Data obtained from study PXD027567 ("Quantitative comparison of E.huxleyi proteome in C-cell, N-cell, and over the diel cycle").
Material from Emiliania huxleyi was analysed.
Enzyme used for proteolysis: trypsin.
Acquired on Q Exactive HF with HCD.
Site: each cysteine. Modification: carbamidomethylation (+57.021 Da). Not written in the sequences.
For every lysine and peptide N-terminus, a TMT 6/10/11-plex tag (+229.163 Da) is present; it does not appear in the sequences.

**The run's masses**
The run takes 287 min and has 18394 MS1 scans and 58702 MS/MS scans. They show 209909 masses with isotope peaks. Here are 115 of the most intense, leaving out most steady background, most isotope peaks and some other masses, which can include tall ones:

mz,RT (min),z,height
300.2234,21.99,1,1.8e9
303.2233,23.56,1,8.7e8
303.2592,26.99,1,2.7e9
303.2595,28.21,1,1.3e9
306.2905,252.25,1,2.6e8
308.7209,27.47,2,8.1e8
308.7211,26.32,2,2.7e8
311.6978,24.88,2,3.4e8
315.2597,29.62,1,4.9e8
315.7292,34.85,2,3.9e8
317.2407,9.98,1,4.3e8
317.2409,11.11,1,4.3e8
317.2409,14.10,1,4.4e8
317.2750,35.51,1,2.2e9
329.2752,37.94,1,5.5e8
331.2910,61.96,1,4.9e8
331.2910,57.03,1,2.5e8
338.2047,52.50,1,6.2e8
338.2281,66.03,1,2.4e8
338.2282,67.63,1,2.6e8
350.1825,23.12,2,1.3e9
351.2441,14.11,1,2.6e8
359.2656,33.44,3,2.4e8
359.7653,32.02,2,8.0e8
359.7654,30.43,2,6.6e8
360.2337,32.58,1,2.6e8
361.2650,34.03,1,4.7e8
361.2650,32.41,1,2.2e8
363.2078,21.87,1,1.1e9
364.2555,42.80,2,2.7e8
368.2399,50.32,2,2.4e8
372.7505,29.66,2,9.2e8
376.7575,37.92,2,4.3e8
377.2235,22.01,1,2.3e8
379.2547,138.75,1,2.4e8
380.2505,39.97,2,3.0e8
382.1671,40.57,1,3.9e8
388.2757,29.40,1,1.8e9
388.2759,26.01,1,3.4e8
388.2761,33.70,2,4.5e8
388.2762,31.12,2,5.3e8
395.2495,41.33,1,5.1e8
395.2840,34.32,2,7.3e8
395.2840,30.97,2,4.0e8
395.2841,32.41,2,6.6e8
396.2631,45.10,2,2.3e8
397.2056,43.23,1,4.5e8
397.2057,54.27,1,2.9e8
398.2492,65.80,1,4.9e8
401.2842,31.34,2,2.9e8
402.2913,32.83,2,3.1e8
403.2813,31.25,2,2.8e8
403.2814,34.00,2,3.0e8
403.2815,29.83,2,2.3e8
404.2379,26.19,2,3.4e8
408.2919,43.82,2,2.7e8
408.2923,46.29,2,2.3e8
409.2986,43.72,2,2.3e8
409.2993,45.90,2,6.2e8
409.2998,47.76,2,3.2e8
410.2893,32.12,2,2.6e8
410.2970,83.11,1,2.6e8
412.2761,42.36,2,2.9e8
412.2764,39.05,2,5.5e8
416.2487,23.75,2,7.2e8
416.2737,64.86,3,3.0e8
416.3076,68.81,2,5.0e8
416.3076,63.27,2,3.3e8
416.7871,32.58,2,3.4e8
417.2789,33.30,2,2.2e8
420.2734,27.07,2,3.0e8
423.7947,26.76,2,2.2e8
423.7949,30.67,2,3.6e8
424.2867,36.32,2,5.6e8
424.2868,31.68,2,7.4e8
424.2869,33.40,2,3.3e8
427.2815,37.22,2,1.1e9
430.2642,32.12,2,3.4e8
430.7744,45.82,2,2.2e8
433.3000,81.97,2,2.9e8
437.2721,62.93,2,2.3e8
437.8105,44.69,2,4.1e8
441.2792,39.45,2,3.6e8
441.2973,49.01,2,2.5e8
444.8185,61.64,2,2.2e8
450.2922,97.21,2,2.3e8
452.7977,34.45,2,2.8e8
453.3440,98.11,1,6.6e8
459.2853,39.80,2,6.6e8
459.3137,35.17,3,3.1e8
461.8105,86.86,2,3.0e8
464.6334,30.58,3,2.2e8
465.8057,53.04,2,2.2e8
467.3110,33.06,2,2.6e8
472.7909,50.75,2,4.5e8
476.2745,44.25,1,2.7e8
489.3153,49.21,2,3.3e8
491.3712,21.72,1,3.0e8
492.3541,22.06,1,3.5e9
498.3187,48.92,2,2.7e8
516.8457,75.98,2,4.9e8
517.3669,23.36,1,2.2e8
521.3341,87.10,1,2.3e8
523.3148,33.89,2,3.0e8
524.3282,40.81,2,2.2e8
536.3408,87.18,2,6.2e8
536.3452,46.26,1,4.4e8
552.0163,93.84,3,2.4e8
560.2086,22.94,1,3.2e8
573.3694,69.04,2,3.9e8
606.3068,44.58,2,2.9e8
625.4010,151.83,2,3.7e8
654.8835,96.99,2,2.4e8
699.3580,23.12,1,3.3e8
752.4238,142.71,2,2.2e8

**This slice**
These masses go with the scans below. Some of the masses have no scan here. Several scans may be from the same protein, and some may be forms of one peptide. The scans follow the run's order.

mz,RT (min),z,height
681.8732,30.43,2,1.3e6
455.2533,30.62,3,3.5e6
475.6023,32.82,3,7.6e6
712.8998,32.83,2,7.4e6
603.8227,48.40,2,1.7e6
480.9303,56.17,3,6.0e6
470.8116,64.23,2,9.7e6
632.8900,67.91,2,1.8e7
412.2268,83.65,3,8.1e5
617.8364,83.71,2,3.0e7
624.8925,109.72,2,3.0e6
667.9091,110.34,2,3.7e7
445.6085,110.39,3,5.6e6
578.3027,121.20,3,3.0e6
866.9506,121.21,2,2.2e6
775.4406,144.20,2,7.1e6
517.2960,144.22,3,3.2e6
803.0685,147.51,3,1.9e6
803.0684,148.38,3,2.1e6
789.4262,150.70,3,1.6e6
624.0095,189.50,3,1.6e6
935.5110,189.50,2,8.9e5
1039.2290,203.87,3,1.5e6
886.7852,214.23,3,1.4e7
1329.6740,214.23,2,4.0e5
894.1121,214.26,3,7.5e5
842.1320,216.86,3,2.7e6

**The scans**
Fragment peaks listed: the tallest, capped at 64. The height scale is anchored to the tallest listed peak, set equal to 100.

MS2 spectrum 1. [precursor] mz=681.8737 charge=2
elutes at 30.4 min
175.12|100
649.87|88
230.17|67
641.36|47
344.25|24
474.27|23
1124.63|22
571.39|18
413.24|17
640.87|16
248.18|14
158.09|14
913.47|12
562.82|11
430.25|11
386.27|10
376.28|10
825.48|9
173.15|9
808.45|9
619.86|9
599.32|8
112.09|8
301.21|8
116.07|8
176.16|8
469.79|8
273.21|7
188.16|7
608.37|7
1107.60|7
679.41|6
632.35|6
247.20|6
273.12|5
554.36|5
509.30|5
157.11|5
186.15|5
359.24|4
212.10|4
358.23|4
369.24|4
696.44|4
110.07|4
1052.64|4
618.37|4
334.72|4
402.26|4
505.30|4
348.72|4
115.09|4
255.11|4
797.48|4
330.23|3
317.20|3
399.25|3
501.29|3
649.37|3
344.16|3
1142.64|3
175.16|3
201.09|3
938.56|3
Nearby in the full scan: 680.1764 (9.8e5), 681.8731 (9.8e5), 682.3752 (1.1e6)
Sequences that fit: {"RGM(+15.99)VAELADR": "low"}
Assignments:
112.09	immonium R-NH3
157.11	y1-H2O
158.09	y1-NH3
175.12	y1
230.17	tag ion
273.12	y2-NH3
344.16	y3-NH3
386.27	b1
413.24	int VAEL
474.27	y4
649.87	p-CH4SO^2
696.44	b5-CH4SO
825.48	b6-CH4SO
913.47	y9-CH4SO
938.56	b7-CH4SO
1124.63	b9-CH4SO

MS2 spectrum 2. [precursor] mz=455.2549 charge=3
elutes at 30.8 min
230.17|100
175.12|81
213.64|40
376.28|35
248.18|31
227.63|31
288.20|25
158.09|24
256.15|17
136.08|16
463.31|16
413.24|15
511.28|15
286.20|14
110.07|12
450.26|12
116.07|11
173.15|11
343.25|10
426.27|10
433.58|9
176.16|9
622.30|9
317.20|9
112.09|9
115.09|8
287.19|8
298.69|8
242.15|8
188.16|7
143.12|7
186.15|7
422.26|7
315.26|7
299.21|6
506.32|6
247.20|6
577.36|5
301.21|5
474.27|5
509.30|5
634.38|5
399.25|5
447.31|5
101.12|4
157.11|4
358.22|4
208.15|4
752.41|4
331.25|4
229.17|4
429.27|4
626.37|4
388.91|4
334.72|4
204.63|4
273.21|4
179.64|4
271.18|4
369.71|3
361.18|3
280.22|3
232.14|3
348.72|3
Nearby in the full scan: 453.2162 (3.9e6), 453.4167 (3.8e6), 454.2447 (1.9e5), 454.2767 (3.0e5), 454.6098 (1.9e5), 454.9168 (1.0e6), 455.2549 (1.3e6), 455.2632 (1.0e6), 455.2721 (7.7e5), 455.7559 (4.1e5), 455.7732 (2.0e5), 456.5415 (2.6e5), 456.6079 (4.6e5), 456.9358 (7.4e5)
Sequences that fit: no reliable match

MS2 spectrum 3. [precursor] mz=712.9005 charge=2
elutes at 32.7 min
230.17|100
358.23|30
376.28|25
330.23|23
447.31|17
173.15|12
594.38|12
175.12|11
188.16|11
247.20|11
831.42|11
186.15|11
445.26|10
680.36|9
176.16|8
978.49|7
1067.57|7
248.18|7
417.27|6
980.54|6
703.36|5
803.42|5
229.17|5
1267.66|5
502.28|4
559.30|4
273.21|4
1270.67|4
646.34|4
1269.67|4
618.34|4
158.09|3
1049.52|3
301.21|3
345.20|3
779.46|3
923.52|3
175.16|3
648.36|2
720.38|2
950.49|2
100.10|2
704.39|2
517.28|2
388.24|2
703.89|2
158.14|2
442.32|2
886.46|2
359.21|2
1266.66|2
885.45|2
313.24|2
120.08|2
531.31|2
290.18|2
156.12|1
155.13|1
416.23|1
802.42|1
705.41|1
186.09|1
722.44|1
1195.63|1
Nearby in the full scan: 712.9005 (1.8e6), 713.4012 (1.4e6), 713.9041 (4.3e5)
Sequences that fit: {"QSGGSGQFAK": "very high"}
Assignments:
120.08	immonium F
158.09	int GQ-CO
186.09	int GQ
230.17	tag ion
330.23	a1
358.23	b1
376.28	y1
417.27	a2
445.26	b2
447.31	y2
502.28	b3
531.31	a4
559.30	b4
594.38	y3
618.34	a5
646.34	b5
703.36	b6
703.89	p-H2O^2
704.39	p-NH3^2
705.41	y4-NH3
722.44	y4
779.46	y5
803.42	a7
831.42	b7
923.52	y7
950.49	a8
978.49	b8
980.54	y8
1049.52	b9
1067.57	y9

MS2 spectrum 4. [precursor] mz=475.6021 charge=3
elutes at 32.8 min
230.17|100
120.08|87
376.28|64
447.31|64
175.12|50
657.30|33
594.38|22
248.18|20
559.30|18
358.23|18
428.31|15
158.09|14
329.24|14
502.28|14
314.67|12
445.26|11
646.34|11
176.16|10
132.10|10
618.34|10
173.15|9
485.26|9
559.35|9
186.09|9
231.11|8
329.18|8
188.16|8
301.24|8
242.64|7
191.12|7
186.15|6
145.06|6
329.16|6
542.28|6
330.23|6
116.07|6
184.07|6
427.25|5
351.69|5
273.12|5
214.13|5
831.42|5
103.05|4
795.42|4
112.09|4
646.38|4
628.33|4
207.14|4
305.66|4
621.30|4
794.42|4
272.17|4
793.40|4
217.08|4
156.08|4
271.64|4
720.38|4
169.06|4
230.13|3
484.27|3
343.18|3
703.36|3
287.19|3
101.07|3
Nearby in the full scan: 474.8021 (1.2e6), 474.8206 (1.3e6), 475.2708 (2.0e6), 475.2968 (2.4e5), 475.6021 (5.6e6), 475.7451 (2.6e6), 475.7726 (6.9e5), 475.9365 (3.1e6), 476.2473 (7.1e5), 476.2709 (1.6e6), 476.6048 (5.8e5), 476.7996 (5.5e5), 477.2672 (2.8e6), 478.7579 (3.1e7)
The same neutral mass as scan 3, at another charge and at about the same time. Shared peaks include that scan's b3, b4, b5, b6, b7, y1, y2 and y3.
Sequences that fit: {"QSGGSGQFAK": "very high"}
Assignments:
101.07	immonium Q
120.08	immonium F
145.06	int SG
158.09	int GQ-CO
186.09	int GQ
230.17	tag ion
330.23	a1
358.23	b1
376.28	y1
427.25	b2-H2O
445.26	b2
447.31	y2
484.27	b3-H2O
485.26	b3-NH3
502.28	b3
542.28	b4-NH3
559.30	b4
594.38	y3
618.34	a5
628.33	b5-H2O
646.34	b5
703.36	b6
831.42	b7

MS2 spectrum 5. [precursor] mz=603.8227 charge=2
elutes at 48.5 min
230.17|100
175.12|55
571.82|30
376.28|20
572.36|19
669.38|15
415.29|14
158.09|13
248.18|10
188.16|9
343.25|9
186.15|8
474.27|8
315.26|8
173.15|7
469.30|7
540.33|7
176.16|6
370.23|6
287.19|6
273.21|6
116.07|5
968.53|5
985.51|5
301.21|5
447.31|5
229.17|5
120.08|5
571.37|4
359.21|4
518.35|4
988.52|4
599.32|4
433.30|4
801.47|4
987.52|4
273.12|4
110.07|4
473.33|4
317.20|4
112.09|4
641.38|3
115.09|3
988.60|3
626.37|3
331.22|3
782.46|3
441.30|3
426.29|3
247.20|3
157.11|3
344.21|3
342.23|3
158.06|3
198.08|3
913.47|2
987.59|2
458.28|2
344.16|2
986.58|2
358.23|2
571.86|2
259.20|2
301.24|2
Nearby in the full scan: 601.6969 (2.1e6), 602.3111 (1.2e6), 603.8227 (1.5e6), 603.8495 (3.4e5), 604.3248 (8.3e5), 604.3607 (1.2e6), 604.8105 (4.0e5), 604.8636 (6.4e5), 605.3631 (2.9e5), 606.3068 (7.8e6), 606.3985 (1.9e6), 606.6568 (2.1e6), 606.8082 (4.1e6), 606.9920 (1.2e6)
Sequences that fit: {"GM(+15.99)VAELADR": "low"}
Assignments:
112.09	immonium R-NH3
157.11	y1-H2O
158.09	y1-NH3
175.12	y1
230.17	tag ion
259.20	a1
273.12	y2-NH3
287.19	b1
344.16	y3-NH3
370.23	b2-CH4SO
469.30	b3-CH4SO
474.27	y4
540.33	b4-CH4SO
571.82	p-CH4SO^2
669.38	b5-CH4SO
782.46	b6-CH4SO
968.53	b8-CH4SO

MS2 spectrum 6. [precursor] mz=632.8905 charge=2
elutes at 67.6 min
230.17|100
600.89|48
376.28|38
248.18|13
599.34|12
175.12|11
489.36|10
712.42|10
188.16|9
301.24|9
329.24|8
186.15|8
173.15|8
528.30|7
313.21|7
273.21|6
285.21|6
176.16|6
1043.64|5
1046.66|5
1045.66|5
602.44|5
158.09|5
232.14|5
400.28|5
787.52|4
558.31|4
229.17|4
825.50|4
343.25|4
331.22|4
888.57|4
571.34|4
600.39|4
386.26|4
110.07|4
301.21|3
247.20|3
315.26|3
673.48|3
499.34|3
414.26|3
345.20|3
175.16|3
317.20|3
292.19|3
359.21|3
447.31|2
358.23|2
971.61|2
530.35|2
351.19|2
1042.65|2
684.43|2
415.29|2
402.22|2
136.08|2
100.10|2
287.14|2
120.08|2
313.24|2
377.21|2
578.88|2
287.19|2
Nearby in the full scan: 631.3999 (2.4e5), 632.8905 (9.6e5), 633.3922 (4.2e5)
Sequences that fit: {"M(+15.99)TNALIK": "high"}
Assignments:
230.17	tag ion
376.28	y1
377.21	b1
414.26	b2-CH4SO
489.36	y2
528.30	b3-CH4SO
599.34	b4-CH4SO
600.89	p-CH4SO^2
602.44	y3
673.48	y4
712.42	b5-CH4SO
787.52	y5
825.50	b6-CH4SO
888.57	y6

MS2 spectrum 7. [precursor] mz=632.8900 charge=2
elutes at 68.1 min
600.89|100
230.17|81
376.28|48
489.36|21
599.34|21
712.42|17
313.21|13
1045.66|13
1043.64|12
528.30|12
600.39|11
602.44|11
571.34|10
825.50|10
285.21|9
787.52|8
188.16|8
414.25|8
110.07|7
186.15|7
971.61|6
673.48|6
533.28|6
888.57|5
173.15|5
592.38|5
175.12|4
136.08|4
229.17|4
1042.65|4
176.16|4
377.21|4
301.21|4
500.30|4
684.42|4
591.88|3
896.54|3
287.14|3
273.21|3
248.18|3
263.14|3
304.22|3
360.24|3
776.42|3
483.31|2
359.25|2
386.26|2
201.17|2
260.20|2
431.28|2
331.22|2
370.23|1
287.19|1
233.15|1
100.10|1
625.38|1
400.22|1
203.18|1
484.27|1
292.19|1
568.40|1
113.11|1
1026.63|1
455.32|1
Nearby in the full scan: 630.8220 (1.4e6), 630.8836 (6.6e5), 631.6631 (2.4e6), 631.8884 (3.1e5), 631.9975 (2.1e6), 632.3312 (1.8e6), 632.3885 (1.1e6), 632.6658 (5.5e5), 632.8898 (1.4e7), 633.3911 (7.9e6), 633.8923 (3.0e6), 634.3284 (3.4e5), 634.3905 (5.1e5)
The same precursor as scan 6. Recurring here: scan 6's b1, y1, y2, y3, y4, y5 and y6.
Sequences that fit: {"M(+15.99)TNALIK": "very high"}
Assignments:
230.17	tag ion
359.25	y1-NH3
376.28	y1
377.21	b1
414.25	b2-CH4SO
489.36	y2
528.30	b3-CH4SO
599.34	b4-CH4SO
600.89	p-CH4SO^2
602.44	y3
673.48	y4
712.42	b5-CH4SO
776.42	b5
787.52	y5
825.50	b6-CH4SO
888.57	y6

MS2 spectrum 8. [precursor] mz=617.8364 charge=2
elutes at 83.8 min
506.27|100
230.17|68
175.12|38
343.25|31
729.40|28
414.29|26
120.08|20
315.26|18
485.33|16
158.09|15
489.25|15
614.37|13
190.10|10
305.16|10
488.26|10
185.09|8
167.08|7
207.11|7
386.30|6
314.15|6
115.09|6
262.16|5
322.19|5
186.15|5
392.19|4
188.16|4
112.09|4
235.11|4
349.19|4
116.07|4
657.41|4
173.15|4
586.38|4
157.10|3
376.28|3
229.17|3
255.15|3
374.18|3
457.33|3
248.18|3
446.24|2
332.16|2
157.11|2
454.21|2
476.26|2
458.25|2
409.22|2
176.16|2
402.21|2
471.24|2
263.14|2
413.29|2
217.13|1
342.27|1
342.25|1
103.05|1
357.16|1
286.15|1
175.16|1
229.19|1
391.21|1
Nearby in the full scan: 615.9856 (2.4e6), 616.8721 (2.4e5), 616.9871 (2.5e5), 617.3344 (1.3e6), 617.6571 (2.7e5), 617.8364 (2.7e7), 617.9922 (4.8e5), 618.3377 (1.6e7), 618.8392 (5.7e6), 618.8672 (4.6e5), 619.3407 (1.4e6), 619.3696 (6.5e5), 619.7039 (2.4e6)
Sequences that fit: {"LAAEDPSFR": "very high"}
Assignments:
112.09	immonium R-NH3
120.08	immonium F
157.10	int PS-CO
157.11	y1-H2O
158.09	y1-NH3
167.08	int PS-H2O
175.12	y1
185.09	int PS
207.11	int SF-CO
230.17	tag ion
235.11	int SF
305.16	y2-NH3
314.15	int PSF-H2O
315.26	a1
322.19	y2
332.16	int PSF
343.25	b1
386.30	a2
391.21	y3-H2O
392.19	y3-NH3
409.22	y3
414.29	b2
457.33	a3
485.33	b3
488.26	y4-H2O
489.25	y4-NH3
506.27	y4
586.38	a4
614.37	b4
729.40	b5

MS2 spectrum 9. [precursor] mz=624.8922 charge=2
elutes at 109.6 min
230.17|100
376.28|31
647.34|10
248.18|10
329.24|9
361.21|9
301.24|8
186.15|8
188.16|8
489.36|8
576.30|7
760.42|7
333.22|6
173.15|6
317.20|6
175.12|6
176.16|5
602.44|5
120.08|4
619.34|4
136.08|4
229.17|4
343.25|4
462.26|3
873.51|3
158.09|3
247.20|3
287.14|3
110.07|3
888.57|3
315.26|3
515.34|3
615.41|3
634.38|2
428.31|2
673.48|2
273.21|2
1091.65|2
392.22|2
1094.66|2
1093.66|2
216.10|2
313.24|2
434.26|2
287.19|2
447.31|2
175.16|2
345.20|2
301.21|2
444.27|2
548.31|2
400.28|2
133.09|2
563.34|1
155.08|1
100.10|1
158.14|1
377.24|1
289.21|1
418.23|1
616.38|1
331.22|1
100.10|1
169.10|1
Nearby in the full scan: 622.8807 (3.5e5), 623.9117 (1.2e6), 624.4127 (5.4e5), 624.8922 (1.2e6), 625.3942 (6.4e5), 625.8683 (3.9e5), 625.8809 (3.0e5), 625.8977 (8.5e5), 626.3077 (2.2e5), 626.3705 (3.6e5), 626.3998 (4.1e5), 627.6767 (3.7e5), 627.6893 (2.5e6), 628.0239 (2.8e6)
Relative to scan 7, this peptide measures about 16.00 Da lighter. Shared peaks include scan 7's y1, y2, y3, y4 and y6. Shifted by that mass: that scan's b1 to 361.21, b5 to 760.42.
Sequences that fit: {"MTNALIK": "very high"}
Assignments:
230.17	tag ion
287.14	int TNA
333.22	a1
361.21	b1
376.28	y1
434.26	a2
462.26	b2
489.36	y2
548.31	a3
576.30	b3
602.44	y3
616.38	p-NH3^2
619.34	a4
647.34	b4
673.48	y4
760.42	b5
873.51	b6
888.57	y6

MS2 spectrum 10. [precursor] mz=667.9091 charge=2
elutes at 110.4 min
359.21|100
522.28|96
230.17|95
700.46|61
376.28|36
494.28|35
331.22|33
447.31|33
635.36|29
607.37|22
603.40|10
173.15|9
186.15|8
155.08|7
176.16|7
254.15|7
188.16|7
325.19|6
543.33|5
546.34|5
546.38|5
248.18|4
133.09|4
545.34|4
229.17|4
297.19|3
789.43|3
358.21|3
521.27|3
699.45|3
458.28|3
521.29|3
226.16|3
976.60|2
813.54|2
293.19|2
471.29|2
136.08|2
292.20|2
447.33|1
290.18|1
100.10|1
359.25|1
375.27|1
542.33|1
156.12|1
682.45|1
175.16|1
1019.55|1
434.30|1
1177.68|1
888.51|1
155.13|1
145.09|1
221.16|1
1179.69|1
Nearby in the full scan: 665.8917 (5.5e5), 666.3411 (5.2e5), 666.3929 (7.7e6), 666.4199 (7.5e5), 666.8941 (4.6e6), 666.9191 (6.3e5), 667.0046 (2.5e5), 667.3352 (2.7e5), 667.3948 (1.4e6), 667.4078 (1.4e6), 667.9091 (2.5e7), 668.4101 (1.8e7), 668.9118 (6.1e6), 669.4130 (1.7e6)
Sequences that fit: {"EYIPGVAK": "very high"}
Assignments:
136.08	immonium Y
155.08	int PG
230.17	tag ion
254.15	int PGV
325.19	int PGVA
331.22	a1
359.21	b1
359.25	y1-NH3
376.28	y1
447.31	y2
494.28	a2
522.28	b2
546.38	y3
603.40	y4
607.37	a3
635.36	b3
700.46	y5
789.43	b5
813.54	y6
888.51	b6
976.60	y7

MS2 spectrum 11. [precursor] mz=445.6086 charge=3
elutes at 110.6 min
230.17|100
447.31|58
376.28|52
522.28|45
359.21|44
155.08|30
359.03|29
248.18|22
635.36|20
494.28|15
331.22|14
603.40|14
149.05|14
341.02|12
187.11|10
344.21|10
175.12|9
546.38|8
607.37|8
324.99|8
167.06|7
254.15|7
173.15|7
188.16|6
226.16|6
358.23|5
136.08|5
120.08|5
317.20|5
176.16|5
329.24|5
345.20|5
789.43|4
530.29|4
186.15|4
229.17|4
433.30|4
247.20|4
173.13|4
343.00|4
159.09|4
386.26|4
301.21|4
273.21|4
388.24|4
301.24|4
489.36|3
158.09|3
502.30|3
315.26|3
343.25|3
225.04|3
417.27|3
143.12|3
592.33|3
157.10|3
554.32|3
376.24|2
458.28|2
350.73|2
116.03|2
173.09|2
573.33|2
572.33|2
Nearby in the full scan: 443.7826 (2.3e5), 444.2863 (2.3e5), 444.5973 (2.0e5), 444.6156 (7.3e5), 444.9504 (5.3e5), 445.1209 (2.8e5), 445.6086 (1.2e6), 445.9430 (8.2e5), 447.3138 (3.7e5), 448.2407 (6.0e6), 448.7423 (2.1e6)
Same neutral mass as scan 10, at another charge and at about the same time. Recurring here: scan 10's b1, b2, b3, b5, y1, y2, y3 and y4.
Sequences that fit: {"EYIPGVAK": "very high"}
Assignments:
136.08	immonium Y
155.08	int PG
157.10	int GV
230.17	tag ion
254.15	int PGV
331.22	a1
350.73	y5^2
359.21	b1
376.28	y1
447.31	y2
494.28	a2
522.28	b2
546.38	y3
603.40	y4
607.37	a3
635.36	b3
789.43	b5

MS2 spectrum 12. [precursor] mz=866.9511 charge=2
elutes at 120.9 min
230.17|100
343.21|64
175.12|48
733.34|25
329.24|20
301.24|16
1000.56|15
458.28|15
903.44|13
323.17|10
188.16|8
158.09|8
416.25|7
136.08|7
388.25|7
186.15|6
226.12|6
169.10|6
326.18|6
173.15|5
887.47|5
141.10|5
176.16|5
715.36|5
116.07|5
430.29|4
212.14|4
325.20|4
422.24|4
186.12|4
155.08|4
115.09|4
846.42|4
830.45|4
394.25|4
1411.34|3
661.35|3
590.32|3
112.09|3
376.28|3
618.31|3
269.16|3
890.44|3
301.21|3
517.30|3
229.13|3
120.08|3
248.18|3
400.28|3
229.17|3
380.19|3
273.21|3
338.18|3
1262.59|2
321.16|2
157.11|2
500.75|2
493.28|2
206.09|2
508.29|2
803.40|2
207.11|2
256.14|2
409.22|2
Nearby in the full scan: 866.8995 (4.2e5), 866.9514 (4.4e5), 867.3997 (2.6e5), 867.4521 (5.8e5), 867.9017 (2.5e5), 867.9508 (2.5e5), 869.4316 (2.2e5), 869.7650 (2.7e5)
Sequences that fit: {"VECDIGPPQVAYR": "very high"}
Assignments:
112.09	immonium R-NH3
136.08	immonium Y
157.11	y1-H2O
158.09	y1-NH3
175.12	y1
230.17	tag ion
301.24	a1
321.16	y2-NH3
323.17	int PPQ
329.24	b1
338.18	y2
380.19	int GPPQ
409.22	y3
422.24	int PPQV
430.29	a2
458.28	b2
493.28	int PPQVA
508.29	y4
590.32	a3
618.31	b3
733.34	b4
830.45	y7
846.42	b5
887.47	y8
903.44	b6
1000.56	y9

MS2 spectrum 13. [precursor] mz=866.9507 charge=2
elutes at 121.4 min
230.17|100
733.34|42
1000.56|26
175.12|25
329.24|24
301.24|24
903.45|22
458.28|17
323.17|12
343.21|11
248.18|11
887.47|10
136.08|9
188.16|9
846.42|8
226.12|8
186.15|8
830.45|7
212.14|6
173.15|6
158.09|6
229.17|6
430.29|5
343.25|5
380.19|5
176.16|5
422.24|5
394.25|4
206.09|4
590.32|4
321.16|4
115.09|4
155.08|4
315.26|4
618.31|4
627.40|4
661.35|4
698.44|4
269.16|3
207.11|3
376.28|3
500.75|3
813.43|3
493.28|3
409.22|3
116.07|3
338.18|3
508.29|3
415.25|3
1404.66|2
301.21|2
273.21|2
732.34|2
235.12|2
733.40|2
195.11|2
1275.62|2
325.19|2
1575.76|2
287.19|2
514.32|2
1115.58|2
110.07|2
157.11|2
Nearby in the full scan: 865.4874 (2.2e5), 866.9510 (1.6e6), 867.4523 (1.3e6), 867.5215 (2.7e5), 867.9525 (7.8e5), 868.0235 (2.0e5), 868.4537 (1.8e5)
The same precursor as scan 12. Shared peaks include scan 12's b6, y1, y2, y3, y4, y7, y8 and y9.
Sequences that fit: {"VECDIGPPQVAYR": "very high"}
Assignments:
136.08	immonium Y
155.08	int GP
157.11	y1-H2O
158.09	y1-NH3
175.12	y1
195.11	int PP
226.12	int PQ
230.17	tag ion
301.24	a1
321.16	y2-NH3
323.17	int PPQ
325.19	int PQV
329.24	b1
338.18	y2
380.19	int GPPQ
409.22	y3
422.24	int PPQV
430.29	a2
458.28	b2
493.28	int PPQVA
508.29	y4
590.32	a3
618.31	b3
733.34	b4
733.40	y6
813.43	y7-NH3
830.45	y7
846.42	b5
887.47	y8
903.45	b6
1000.56	y9
1115.58	y10
1275.62	y11
1404.66	y12

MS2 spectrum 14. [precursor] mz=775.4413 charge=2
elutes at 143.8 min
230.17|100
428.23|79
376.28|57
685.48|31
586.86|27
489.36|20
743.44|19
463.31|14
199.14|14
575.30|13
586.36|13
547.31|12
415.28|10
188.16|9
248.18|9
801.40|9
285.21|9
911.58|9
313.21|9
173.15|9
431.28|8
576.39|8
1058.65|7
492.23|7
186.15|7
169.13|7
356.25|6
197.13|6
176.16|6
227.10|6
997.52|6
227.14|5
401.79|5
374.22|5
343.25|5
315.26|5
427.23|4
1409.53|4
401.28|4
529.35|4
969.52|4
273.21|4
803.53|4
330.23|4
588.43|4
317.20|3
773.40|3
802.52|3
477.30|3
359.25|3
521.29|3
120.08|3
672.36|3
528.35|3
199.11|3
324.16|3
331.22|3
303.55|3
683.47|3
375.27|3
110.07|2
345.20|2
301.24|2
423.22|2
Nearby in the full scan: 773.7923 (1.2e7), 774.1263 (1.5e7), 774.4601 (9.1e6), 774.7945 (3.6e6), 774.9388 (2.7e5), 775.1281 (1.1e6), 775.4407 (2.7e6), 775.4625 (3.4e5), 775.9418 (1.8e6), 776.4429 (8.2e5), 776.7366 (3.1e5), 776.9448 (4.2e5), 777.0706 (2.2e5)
Sequences that fit: {"M(+15.99)DFPEPVIK": "very high"}
Assignments:
120.08	immonium F
230.17	tag ion
324.16	int PEP
359.25	y1-NH3
376.28	y1
423.22	int PEPV
428.23	b2-CH4SO
489.36	y2
492.23	b2
575.30	b3-CH4SO
588.43	y3
672.36	b4-CH4SO
685.48	y4
743.44	p-CH4SO^2
801.40	b5-CH4SO
911.58	y6
997.52	b7-CH4SO
1058.65	y7

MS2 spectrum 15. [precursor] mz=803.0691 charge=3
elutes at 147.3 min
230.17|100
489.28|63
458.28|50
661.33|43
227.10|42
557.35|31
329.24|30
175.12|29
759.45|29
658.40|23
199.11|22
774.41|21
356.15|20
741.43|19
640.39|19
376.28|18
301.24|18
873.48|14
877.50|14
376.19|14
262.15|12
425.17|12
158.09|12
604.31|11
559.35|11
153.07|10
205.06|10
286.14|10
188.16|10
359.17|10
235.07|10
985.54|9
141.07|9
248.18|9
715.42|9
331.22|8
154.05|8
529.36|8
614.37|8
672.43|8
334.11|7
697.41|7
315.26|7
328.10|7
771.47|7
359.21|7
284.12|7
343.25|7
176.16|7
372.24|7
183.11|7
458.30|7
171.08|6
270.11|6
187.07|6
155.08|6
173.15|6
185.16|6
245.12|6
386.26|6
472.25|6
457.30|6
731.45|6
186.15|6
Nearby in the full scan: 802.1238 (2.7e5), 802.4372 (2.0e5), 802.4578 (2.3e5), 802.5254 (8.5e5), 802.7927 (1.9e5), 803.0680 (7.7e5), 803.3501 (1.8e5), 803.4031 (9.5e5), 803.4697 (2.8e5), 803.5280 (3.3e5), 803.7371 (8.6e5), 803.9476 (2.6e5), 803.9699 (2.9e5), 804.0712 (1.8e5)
Sequences that fit: {"VEVTTPEESM(+15.99)GEVIGDINSR": "very high"}
Assignments:
158.09	y1-NH3
175.12	y1
187.07	int GE
199.11	int TP
205.06	int M(+15.99)G
227.10	int PE
230.17	tag ion
235.07	int SM(+15.99)
245.12	y2-NH3
262.15	y2
286.14	int GEV
301.24	a1
329.24	b1
334.11	int M(+15.99)GE
356.15	int PEE
359.17	y3-NH3
376.19	y3
458.28	b2
472.25	y4-NH3
489.28	y4
529.36	a3
557.35	b3
604.31	y5
640.39	b4-H2O
658.40	b4
661.33	y6
731.45	a5
741.43	b5-H2O
759.45	b5
774.41	y7
873.48	y8
985.54	b7

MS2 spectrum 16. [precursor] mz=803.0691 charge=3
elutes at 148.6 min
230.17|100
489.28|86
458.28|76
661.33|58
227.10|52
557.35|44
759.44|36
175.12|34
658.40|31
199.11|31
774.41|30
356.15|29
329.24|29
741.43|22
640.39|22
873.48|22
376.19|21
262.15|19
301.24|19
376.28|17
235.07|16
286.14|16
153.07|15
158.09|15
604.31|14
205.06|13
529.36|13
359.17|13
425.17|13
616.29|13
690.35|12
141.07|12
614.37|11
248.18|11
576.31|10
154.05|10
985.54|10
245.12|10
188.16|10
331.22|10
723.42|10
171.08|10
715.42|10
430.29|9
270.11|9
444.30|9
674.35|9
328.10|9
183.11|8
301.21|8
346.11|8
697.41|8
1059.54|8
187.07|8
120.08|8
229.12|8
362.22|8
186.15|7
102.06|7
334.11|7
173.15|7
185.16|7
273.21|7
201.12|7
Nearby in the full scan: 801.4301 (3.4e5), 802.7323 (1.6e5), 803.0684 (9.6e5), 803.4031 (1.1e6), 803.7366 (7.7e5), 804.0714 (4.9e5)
Same precursor as scan 15. The peaks in common include scan 15's y1, y2, y3, y4, y5, y6, y7 and y8.
Sequences that fit: {"VEVTTPEESM(+15.99)GEVIGDINSR": "very high"}
Assignments:
102.06	immonium E
158.09	y1-NH3
175.12	y1
183.11	int VT-H2O
187.07	int GE
199.11	int TP
201.12	int VT
205.06	int M(+15.99)G
227.10	int PE
229.12	int EV
230.17	tag ion
235.07	int SM(+15.99)
245.12	y2-NH3
262.15	y2
286.14	int GEV
301.24	a1
329.24	b1
334.11	int M(+15.99)GE
356.15	int PEE
359.17	y3-NH3
376.19	y3
430.29	a2
458.28	b2
489.28	y4
529.36	a3
557.35	b3
604.31	y5
640.39	b4-H2O
658.40	b4
661.33	y6
741.43	b5-H2O
759.44	b5
774.41	y7
873.48	y8
985.54	b7
1059.54	y10

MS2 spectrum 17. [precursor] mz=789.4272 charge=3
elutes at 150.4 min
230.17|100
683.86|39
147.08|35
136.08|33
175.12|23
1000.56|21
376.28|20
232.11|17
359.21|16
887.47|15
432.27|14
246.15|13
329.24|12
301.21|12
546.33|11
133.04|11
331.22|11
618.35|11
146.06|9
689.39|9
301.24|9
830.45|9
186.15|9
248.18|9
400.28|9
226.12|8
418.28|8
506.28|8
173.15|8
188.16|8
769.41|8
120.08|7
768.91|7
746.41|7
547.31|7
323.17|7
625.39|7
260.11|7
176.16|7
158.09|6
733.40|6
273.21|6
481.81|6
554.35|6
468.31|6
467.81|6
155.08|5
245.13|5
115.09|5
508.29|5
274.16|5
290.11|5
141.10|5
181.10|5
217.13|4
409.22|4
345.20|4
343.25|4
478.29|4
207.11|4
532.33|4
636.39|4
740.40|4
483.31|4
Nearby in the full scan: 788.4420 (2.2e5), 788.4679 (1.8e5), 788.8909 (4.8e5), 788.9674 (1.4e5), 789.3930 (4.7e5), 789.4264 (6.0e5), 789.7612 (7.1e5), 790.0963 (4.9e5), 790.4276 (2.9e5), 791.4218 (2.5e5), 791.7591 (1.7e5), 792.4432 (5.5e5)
Compared with scan 12, this peptide measures about 633.37 Da heavier. The peaks in common include scan 12's y1, y3, y4, y7, y8 and y9.
Sequences that fit: {"EFKVECDIGPPQVAYR": "very high"}
Assignments:
120.08	immonium F
133.04	immonium C(cam)
136.08	immonium Y
158.09	y1-NH3
175.12	y1
230.17	tag ion
323.17	int PPQ
331.22	a1
359.21	b1
409.22	y3
432.27	b3^2
478.29	a2
481.81	b4^2
506.28	b2
508.29	y4
546.33	b5^2
683.86	b7^2
733.40	y6
740.40	b8^2
746.41	int KVEC
768.91	b9^2
769.41	b9^2 13C
830.45	y7
887.47	y8
1000.56	y9

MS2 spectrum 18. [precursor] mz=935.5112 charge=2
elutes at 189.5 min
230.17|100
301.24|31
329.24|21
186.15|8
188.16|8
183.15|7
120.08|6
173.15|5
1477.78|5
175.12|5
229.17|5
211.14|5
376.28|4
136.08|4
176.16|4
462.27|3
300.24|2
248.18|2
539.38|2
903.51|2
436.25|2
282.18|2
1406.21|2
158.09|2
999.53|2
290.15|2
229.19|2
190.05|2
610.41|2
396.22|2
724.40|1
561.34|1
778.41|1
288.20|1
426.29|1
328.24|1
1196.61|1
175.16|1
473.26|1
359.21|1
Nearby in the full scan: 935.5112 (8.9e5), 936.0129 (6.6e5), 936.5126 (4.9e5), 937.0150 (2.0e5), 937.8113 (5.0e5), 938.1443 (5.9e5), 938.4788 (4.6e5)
Sequences that fit: {"VPLANM(+15.99)FQYVSSLR": "very high"}
Assignments:
120.08	immonium F
136.08	immonium Y
158.09	y1-NH3
175.12	y1
230.17	tag ion
282.18	int PLA
288.20	y2
301.24	a1
329.24	b1
396.22	int PLAN
426.29	b2
462.27	y4
539.38	b3
561.34	y5
610.41	b4
724.40	y6
903.51	p-CH4SO^2
999.53	y8
1196.61	y10-CH4SO
1477.78	b11-H2O

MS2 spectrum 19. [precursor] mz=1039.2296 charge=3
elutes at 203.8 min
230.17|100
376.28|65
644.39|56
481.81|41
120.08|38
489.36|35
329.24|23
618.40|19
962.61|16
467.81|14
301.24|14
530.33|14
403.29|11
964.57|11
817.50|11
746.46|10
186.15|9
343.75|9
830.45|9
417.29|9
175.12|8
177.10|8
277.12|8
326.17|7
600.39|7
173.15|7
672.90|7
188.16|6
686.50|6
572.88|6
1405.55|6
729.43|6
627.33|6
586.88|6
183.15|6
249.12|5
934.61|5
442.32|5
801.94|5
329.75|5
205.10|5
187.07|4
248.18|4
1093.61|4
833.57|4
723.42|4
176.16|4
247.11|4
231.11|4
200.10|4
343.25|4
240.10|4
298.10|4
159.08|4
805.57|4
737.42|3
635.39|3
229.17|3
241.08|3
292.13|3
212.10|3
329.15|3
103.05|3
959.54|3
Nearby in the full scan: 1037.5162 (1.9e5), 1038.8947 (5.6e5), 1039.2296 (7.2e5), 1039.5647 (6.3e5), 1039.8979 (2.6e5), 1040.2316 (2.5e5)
Sequences that fit: {"VKFEPLDGEEGASGFEFAQEIK selected as M+1": "very high"}
Assignments:
120.08	immonium F
159.08	int AS
177.10	int GF-CO
187.07	int GE
200.10	int AQ
205.10	int GF
230.17	tag ion
249.12	int FE-CO
277.12	int FE
292.13	int SGF
301.24	a1
326.17	int PLD
329.15	int AQE
329.24	b1
343.75	b2^2
376.28	y1
417.29	b3^2
481.81	b4^2
489.36	y2
530.33	b5^2
586.88	b6^2
600.39	y3-H2O
618.40	y3
635.39	b7-H2O^2
644.39	b7^2
672.90	b8^2
686.50	b2
729.43	y4-NH3
737.42	b9^2
746.46	y4
801.94	b10^2
805.57	a3
817.50	y5
830.45	b11^2
833.57	b3
934.61	a4
962.61	b4
964.57	y6
1093.61	y7

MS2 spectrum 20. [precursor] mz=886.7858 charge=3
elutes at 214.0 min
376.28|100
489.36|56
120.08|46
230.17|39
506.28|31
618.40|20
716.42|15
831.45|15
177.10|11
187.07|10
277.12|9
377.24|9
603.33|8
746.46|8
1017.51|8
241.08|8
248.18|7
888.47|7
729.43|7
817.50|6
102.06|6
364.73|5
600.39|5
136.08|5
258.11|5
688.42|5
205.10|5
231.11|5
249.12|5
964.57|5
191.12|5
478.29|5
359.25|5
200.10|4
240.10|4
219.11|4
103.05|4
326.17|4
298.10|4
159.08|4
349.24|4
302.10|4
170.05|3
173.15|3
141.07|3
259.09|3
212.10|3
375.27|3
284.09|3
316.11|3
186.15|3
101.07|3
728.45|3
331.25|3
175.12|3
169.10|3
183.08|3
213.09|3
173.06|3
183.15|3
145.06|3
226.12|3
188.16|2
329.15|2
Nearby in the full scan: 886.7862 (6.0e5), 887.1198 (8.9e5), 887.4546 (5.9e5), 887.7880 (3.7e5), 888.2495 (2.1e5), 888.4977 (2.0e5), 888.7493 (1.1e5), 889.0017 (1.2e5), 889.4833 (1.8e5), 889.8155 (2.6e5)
Sequences that fit: {"FEPLDGEEGASGFEFAQEIK": "very high"}
Assignments:
101.07	immonium Q
102.06	immonium E
120.08	immonium F
141.07	int AS-H2O
145.06	int SG
159.08	int AS
173.06	int DG
177.10	int GF-CO
187.07	int GE
191.12	int FA-CO
200.10	int AQ
205.10	int GF
219.11	int FA
230.17	tag ion
240.10	int QE-H2O
241.08	int EE-H2O
249.12	int FE-CO
258.11	int QE
259.09	int EE
277.12	int FE
284.09	int DGE-H2O
298.10	int GEE-H2O
302.10	int DGE
316.11	int GEE
326.17	int PLD
329.15	int AQE
349.24	a1
359.25	y1-NH3
364.73	y4-H2O^2
376.28	y1
377.24	b1
478.29	a2
489.36	y2
506.28	b2
600.39	y3-H2O
603.33	b3
618.40	y3
688.42	a4
716.42	b4
728.45	y4-H2O
729.43	y4-NH3
746.46	y4
817.50	y5
831.45	b5
888.47	b6
964.57	y6
1017.51	b7

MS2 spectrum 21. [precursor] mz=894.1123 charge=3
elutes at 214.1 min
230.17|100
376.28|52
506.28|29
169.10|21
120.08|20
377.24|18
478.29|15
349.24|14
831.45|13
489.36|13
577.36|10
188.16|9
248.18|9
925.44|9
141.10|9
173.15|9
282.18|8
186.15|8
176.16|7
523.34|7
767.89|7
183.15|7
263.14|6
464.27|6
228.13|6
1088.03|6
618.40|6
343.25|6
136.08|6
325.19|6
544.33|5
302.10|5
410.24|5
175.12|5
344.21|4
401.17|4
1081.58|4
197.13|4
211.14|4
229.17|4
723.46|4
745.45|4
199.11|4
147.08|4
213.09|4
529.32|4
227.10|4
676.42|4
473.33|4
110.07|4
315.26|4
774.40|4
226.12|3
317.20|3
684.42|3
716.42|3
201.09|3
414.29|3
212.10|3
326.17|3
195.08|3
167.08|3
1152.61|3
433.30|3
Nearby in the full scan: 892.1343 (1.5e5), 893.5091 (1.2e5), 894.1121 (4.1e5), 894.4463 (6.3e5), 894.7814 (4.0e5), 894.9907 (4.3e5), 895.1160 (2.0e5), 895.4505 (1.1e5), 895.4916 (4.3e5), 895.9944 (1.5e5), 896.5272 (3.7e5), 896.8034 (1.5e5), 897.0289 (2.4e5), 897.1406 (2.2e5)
Sequences that fit: {"FEPLDGEEGASGFEFAQEIK with a sodium ion in place of a proton (+21.982 Da) (unlocalised)": "low"}
Assignments:
120.08	immonium F
230.17	tag ion
302.10	int DGE
326.17	int PLD
349.24	a1
376.28	y1
377.24	b1
478.29	a2
489.36	y2
506.28	b2
618.40	y3
716.42	b4
767.89	y12^2
831.45	b5
925.44	y15^2
1088.03	y18^2

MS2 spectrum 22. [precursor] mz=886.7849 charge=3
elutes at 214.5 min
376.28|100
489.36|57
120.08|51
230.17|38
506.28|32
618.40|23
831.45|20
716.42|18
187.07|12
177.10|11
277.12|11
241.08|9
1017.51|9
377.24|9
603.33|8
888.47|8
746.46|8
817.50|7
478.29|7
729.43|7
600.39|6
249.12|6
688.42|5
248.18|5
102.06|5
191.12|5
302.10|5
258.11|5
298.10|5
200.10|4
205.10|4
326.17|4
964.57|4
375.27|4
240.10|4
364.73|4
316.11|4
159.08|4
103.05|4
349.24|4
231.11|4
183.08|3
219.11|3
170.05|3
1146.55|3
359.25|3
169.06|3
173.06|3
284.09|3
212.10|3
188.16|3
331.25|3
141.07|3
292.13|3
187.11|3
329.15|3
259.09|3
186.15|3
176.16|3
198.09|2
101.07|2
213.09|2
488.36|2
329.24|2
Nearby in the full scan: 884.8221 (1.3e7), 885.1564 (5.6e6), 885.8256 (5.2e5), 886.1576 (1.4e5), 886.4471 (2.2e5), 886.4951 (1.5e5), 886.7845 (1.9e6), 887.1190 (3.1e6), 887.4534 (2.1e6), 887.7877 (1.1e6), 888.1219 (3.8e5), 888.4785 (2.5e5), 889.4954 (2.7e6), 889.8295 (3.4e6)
The same precursor as scan 20. Recurring here: scan 20's b6, b7, y1, y2, y3, y4, y5 and y6.
Sequences that fit: {"FEPLDGEEGASGFEFAQEIK": "very high"}
Assignments:
101.07	immonium Q
102.06	immonium E
120.08	immonium F
141.07	int AS-H2O
159.08	int AS
169.06	int GE-H2O
173.06	int DG
177.10	int GF-CO
187.07	int GE
191.12	int FA-CO
200.10	int AQ
205.10	int GF
219.11	int FA
230.17	tag ion
240.10	int QE-H2O
241.08	int EE-H2O
249.12	int FE-CO
258.11	int QE
259.09	int EE
277.12	int FE
284.09	int DGE-H2O
292.13	int SGF
298.10	int GEE-H2O
302.10	int DGE
316.11	int GEE
326.17	int PLD
329.15	int AQE
349.24	a1
359.25	y1-NH3
364.73	y4-H2O^2
376.28	y1
377.24	b1
478.29	a2
489.36	y2
506.28	b2
600.39	y3-H2O
603.33	b3
618.40	y3
688.42	a4
716.42	b4
729.43	y4-NH3
746.46	y4
817.50	y5
831.45	b5
888.47	b6
964.57	y6
1017.51	b7
1146.55	b8

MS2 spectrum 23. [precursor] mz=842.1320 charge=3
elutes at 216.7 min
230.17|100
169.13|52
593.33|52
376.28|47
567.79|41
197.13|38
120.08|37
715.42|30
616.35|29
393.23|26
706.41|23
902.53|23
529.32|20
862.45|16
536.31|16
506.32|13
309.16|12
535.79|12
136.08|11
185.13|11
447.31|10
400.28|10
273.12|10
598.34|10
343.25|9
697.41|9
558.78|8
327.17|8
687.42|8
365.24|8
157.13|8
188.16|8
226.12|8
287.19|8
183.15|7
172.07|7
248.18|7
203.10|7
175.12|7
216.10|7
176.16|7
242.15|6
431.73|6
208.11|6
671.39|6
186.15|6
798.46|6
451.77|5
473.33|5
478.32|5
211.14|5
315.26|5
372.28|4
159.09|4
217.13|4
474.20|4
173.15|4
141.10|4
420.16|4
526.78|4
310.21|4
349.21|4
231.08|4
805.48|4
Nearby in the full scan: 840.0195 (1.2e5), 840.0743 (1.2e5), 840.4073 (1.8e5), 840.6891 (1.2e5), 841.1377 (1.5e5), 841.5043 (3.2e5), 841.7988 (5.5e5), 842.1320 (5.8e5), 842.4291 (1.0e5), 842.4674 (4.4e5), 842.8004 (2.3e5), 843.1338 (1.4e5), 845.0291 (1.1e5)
Sequences that fit: {"GLESVM(+15.99)TNGVLAGFPVIGCK selected as M+1": "very high"}
Assignments:
120.08	immonium F
230.17	tag ion
242.15	int LAG
273.12	int TNG
287.19	b1
310.21	int PVI
372.28	a2
376.28	y1
400.28	b2
420.16	int M(+15.99)TNG
451.77	y6^2
529.32	b3
536.31	y2
593.33	y3
598.34	b4-H2O
616.35	b4
687.42	a5
697.41	b5-H2O
706.41	y4
715.42	b5
798.46	b6-CH4SO
805.48	y5
862.45	b6
902.53	y6

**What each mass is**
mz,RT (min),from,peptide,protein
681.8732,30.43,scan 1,RGM(+15.99)VAELADR (uncertain),"Tr-type G domain-containing protein (A0A7S3RYX1), if the peptide is right"
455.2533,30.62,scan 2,unknown,-
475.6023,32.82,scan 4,QSGGSGQFAK,Tr-type G domain-containing protein (A0A7S3RYX1)
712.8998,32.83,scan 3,QSGGSGQFAK,Tr-type G domain-containing protein (A0A7S3RYX1)
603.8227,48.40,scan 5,GM(+15.99)VAELADR (uncertain),"Tr-type G domain-containing protein (A0A7S3RYX1), if the peptide is right"
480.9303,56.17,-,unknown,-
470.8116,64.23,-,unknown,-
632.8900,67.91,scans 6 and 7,M(+15.99)TNALIK,Tr-type G domain-containing protein (A0A7S3RYX1)
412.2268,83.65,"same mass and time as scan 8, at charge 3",LAAEDPSFR,Tr-type G domain-containing protein (A0A7S3RYX1)
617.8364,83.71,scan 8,LAAEDPSFR,Tr-type G domain-containing protein (A0A7S3RYX1)
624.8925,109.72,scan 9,MTNALIK,Tr-type G domain-containing protein (A0A7S3RYX1)
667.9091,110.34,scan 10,EYIPGVAK,Tr-type G domain-containing protein (A0A7S3RYX1)
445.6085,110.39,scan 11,EYIPGVAK,Tr-type G domain-containing protein (A0A7S3RYX1)
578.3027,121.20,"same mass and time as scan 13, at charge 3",VECDIGPPQVAYR,Tr-type G domain-containing protein (A0A7S3RYX1)
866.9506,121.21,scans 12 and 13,VECDIGPPQVAYR,Tr-type G domain-containing protein (A0A7S3RYX1)
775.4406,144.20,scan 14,M(+15.99)DFPEPVIK,Tr-type G domain-containing protein (A0A7S3RYX1)
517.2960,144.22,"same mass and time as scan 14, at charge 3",M(+15.99)DFPEPVIK,Tr-type G domain-containing protein (A0A7S3RYX1)
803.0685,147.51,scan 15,VEVTTPEESM(+15.99)GEVIGDINSR,Tr-type G domain-containing protein (A0A7S3RYX1)
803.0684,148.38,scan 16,VEVTTPEESM(+15.99)GEVIGDINSR,Tr-type G domain-containing protein (A0A7S3RYX1)
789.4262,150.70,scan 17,EFKVECDIGPPQVAYR,Tr-type G domain-containing protein (A0A7S3RYX1)
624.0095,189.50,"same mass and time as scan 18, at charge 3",VPLANM(+15.99)FQYVSSLR,Tr-type G domain-containing protein (A0A7S3RYX1)
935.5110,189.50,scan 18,VPLANM(+15.99)FQYVSSLR,Tr-type G domain-containing protein (A0A7S3RYX1)
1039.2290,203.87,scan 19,VKFEPLDGEEGASGFEFAQEIK selected as M+1,Tr-type G domain-containing protein (A0A7S3RYX1)
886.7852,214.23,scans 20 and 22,FEPLDGEEGASGFEFAQEIK,Tr-type G domain-containing protein (A0A7S3RYX1)
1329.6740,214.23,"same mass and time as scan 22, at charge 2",FEPLDGEEGASGFEFAQEIK,Tr-type G domain-containing protein (A0A7S3RYX1)
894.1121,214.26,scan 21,FEPLDGEEGASGFEFAQEIK with a sodium ion in place of a proton (+21.982 Da) (unlocalised) (only a guess),"Tr-type G domain-containing protein (A0A7S3RYX1), if the peptide is right"
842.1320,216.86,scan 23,GLESVM(+15.99)TNGVLAGFPVIGCK selected as M+1,Tr-type G domain-containing protein (A0A7S3RYX1)

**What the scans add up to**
- Scans 3, 4, 6, 7, 8, 9, 10, 11, 12, 13, 14, 15, 16, 17, 18, 19, 20, 22 and 23: 12 peptides of Tr-type G domain-containing protein (EHUX00137_LOCUS10795, A0A7S3RYX1). These scans cover residues 478-486, 500-515, 545-560, 576-585, 588-609, 616-643, 687-706 and 726-739 of its 780 residues. Scans 1, 5 and 21 may belong here too.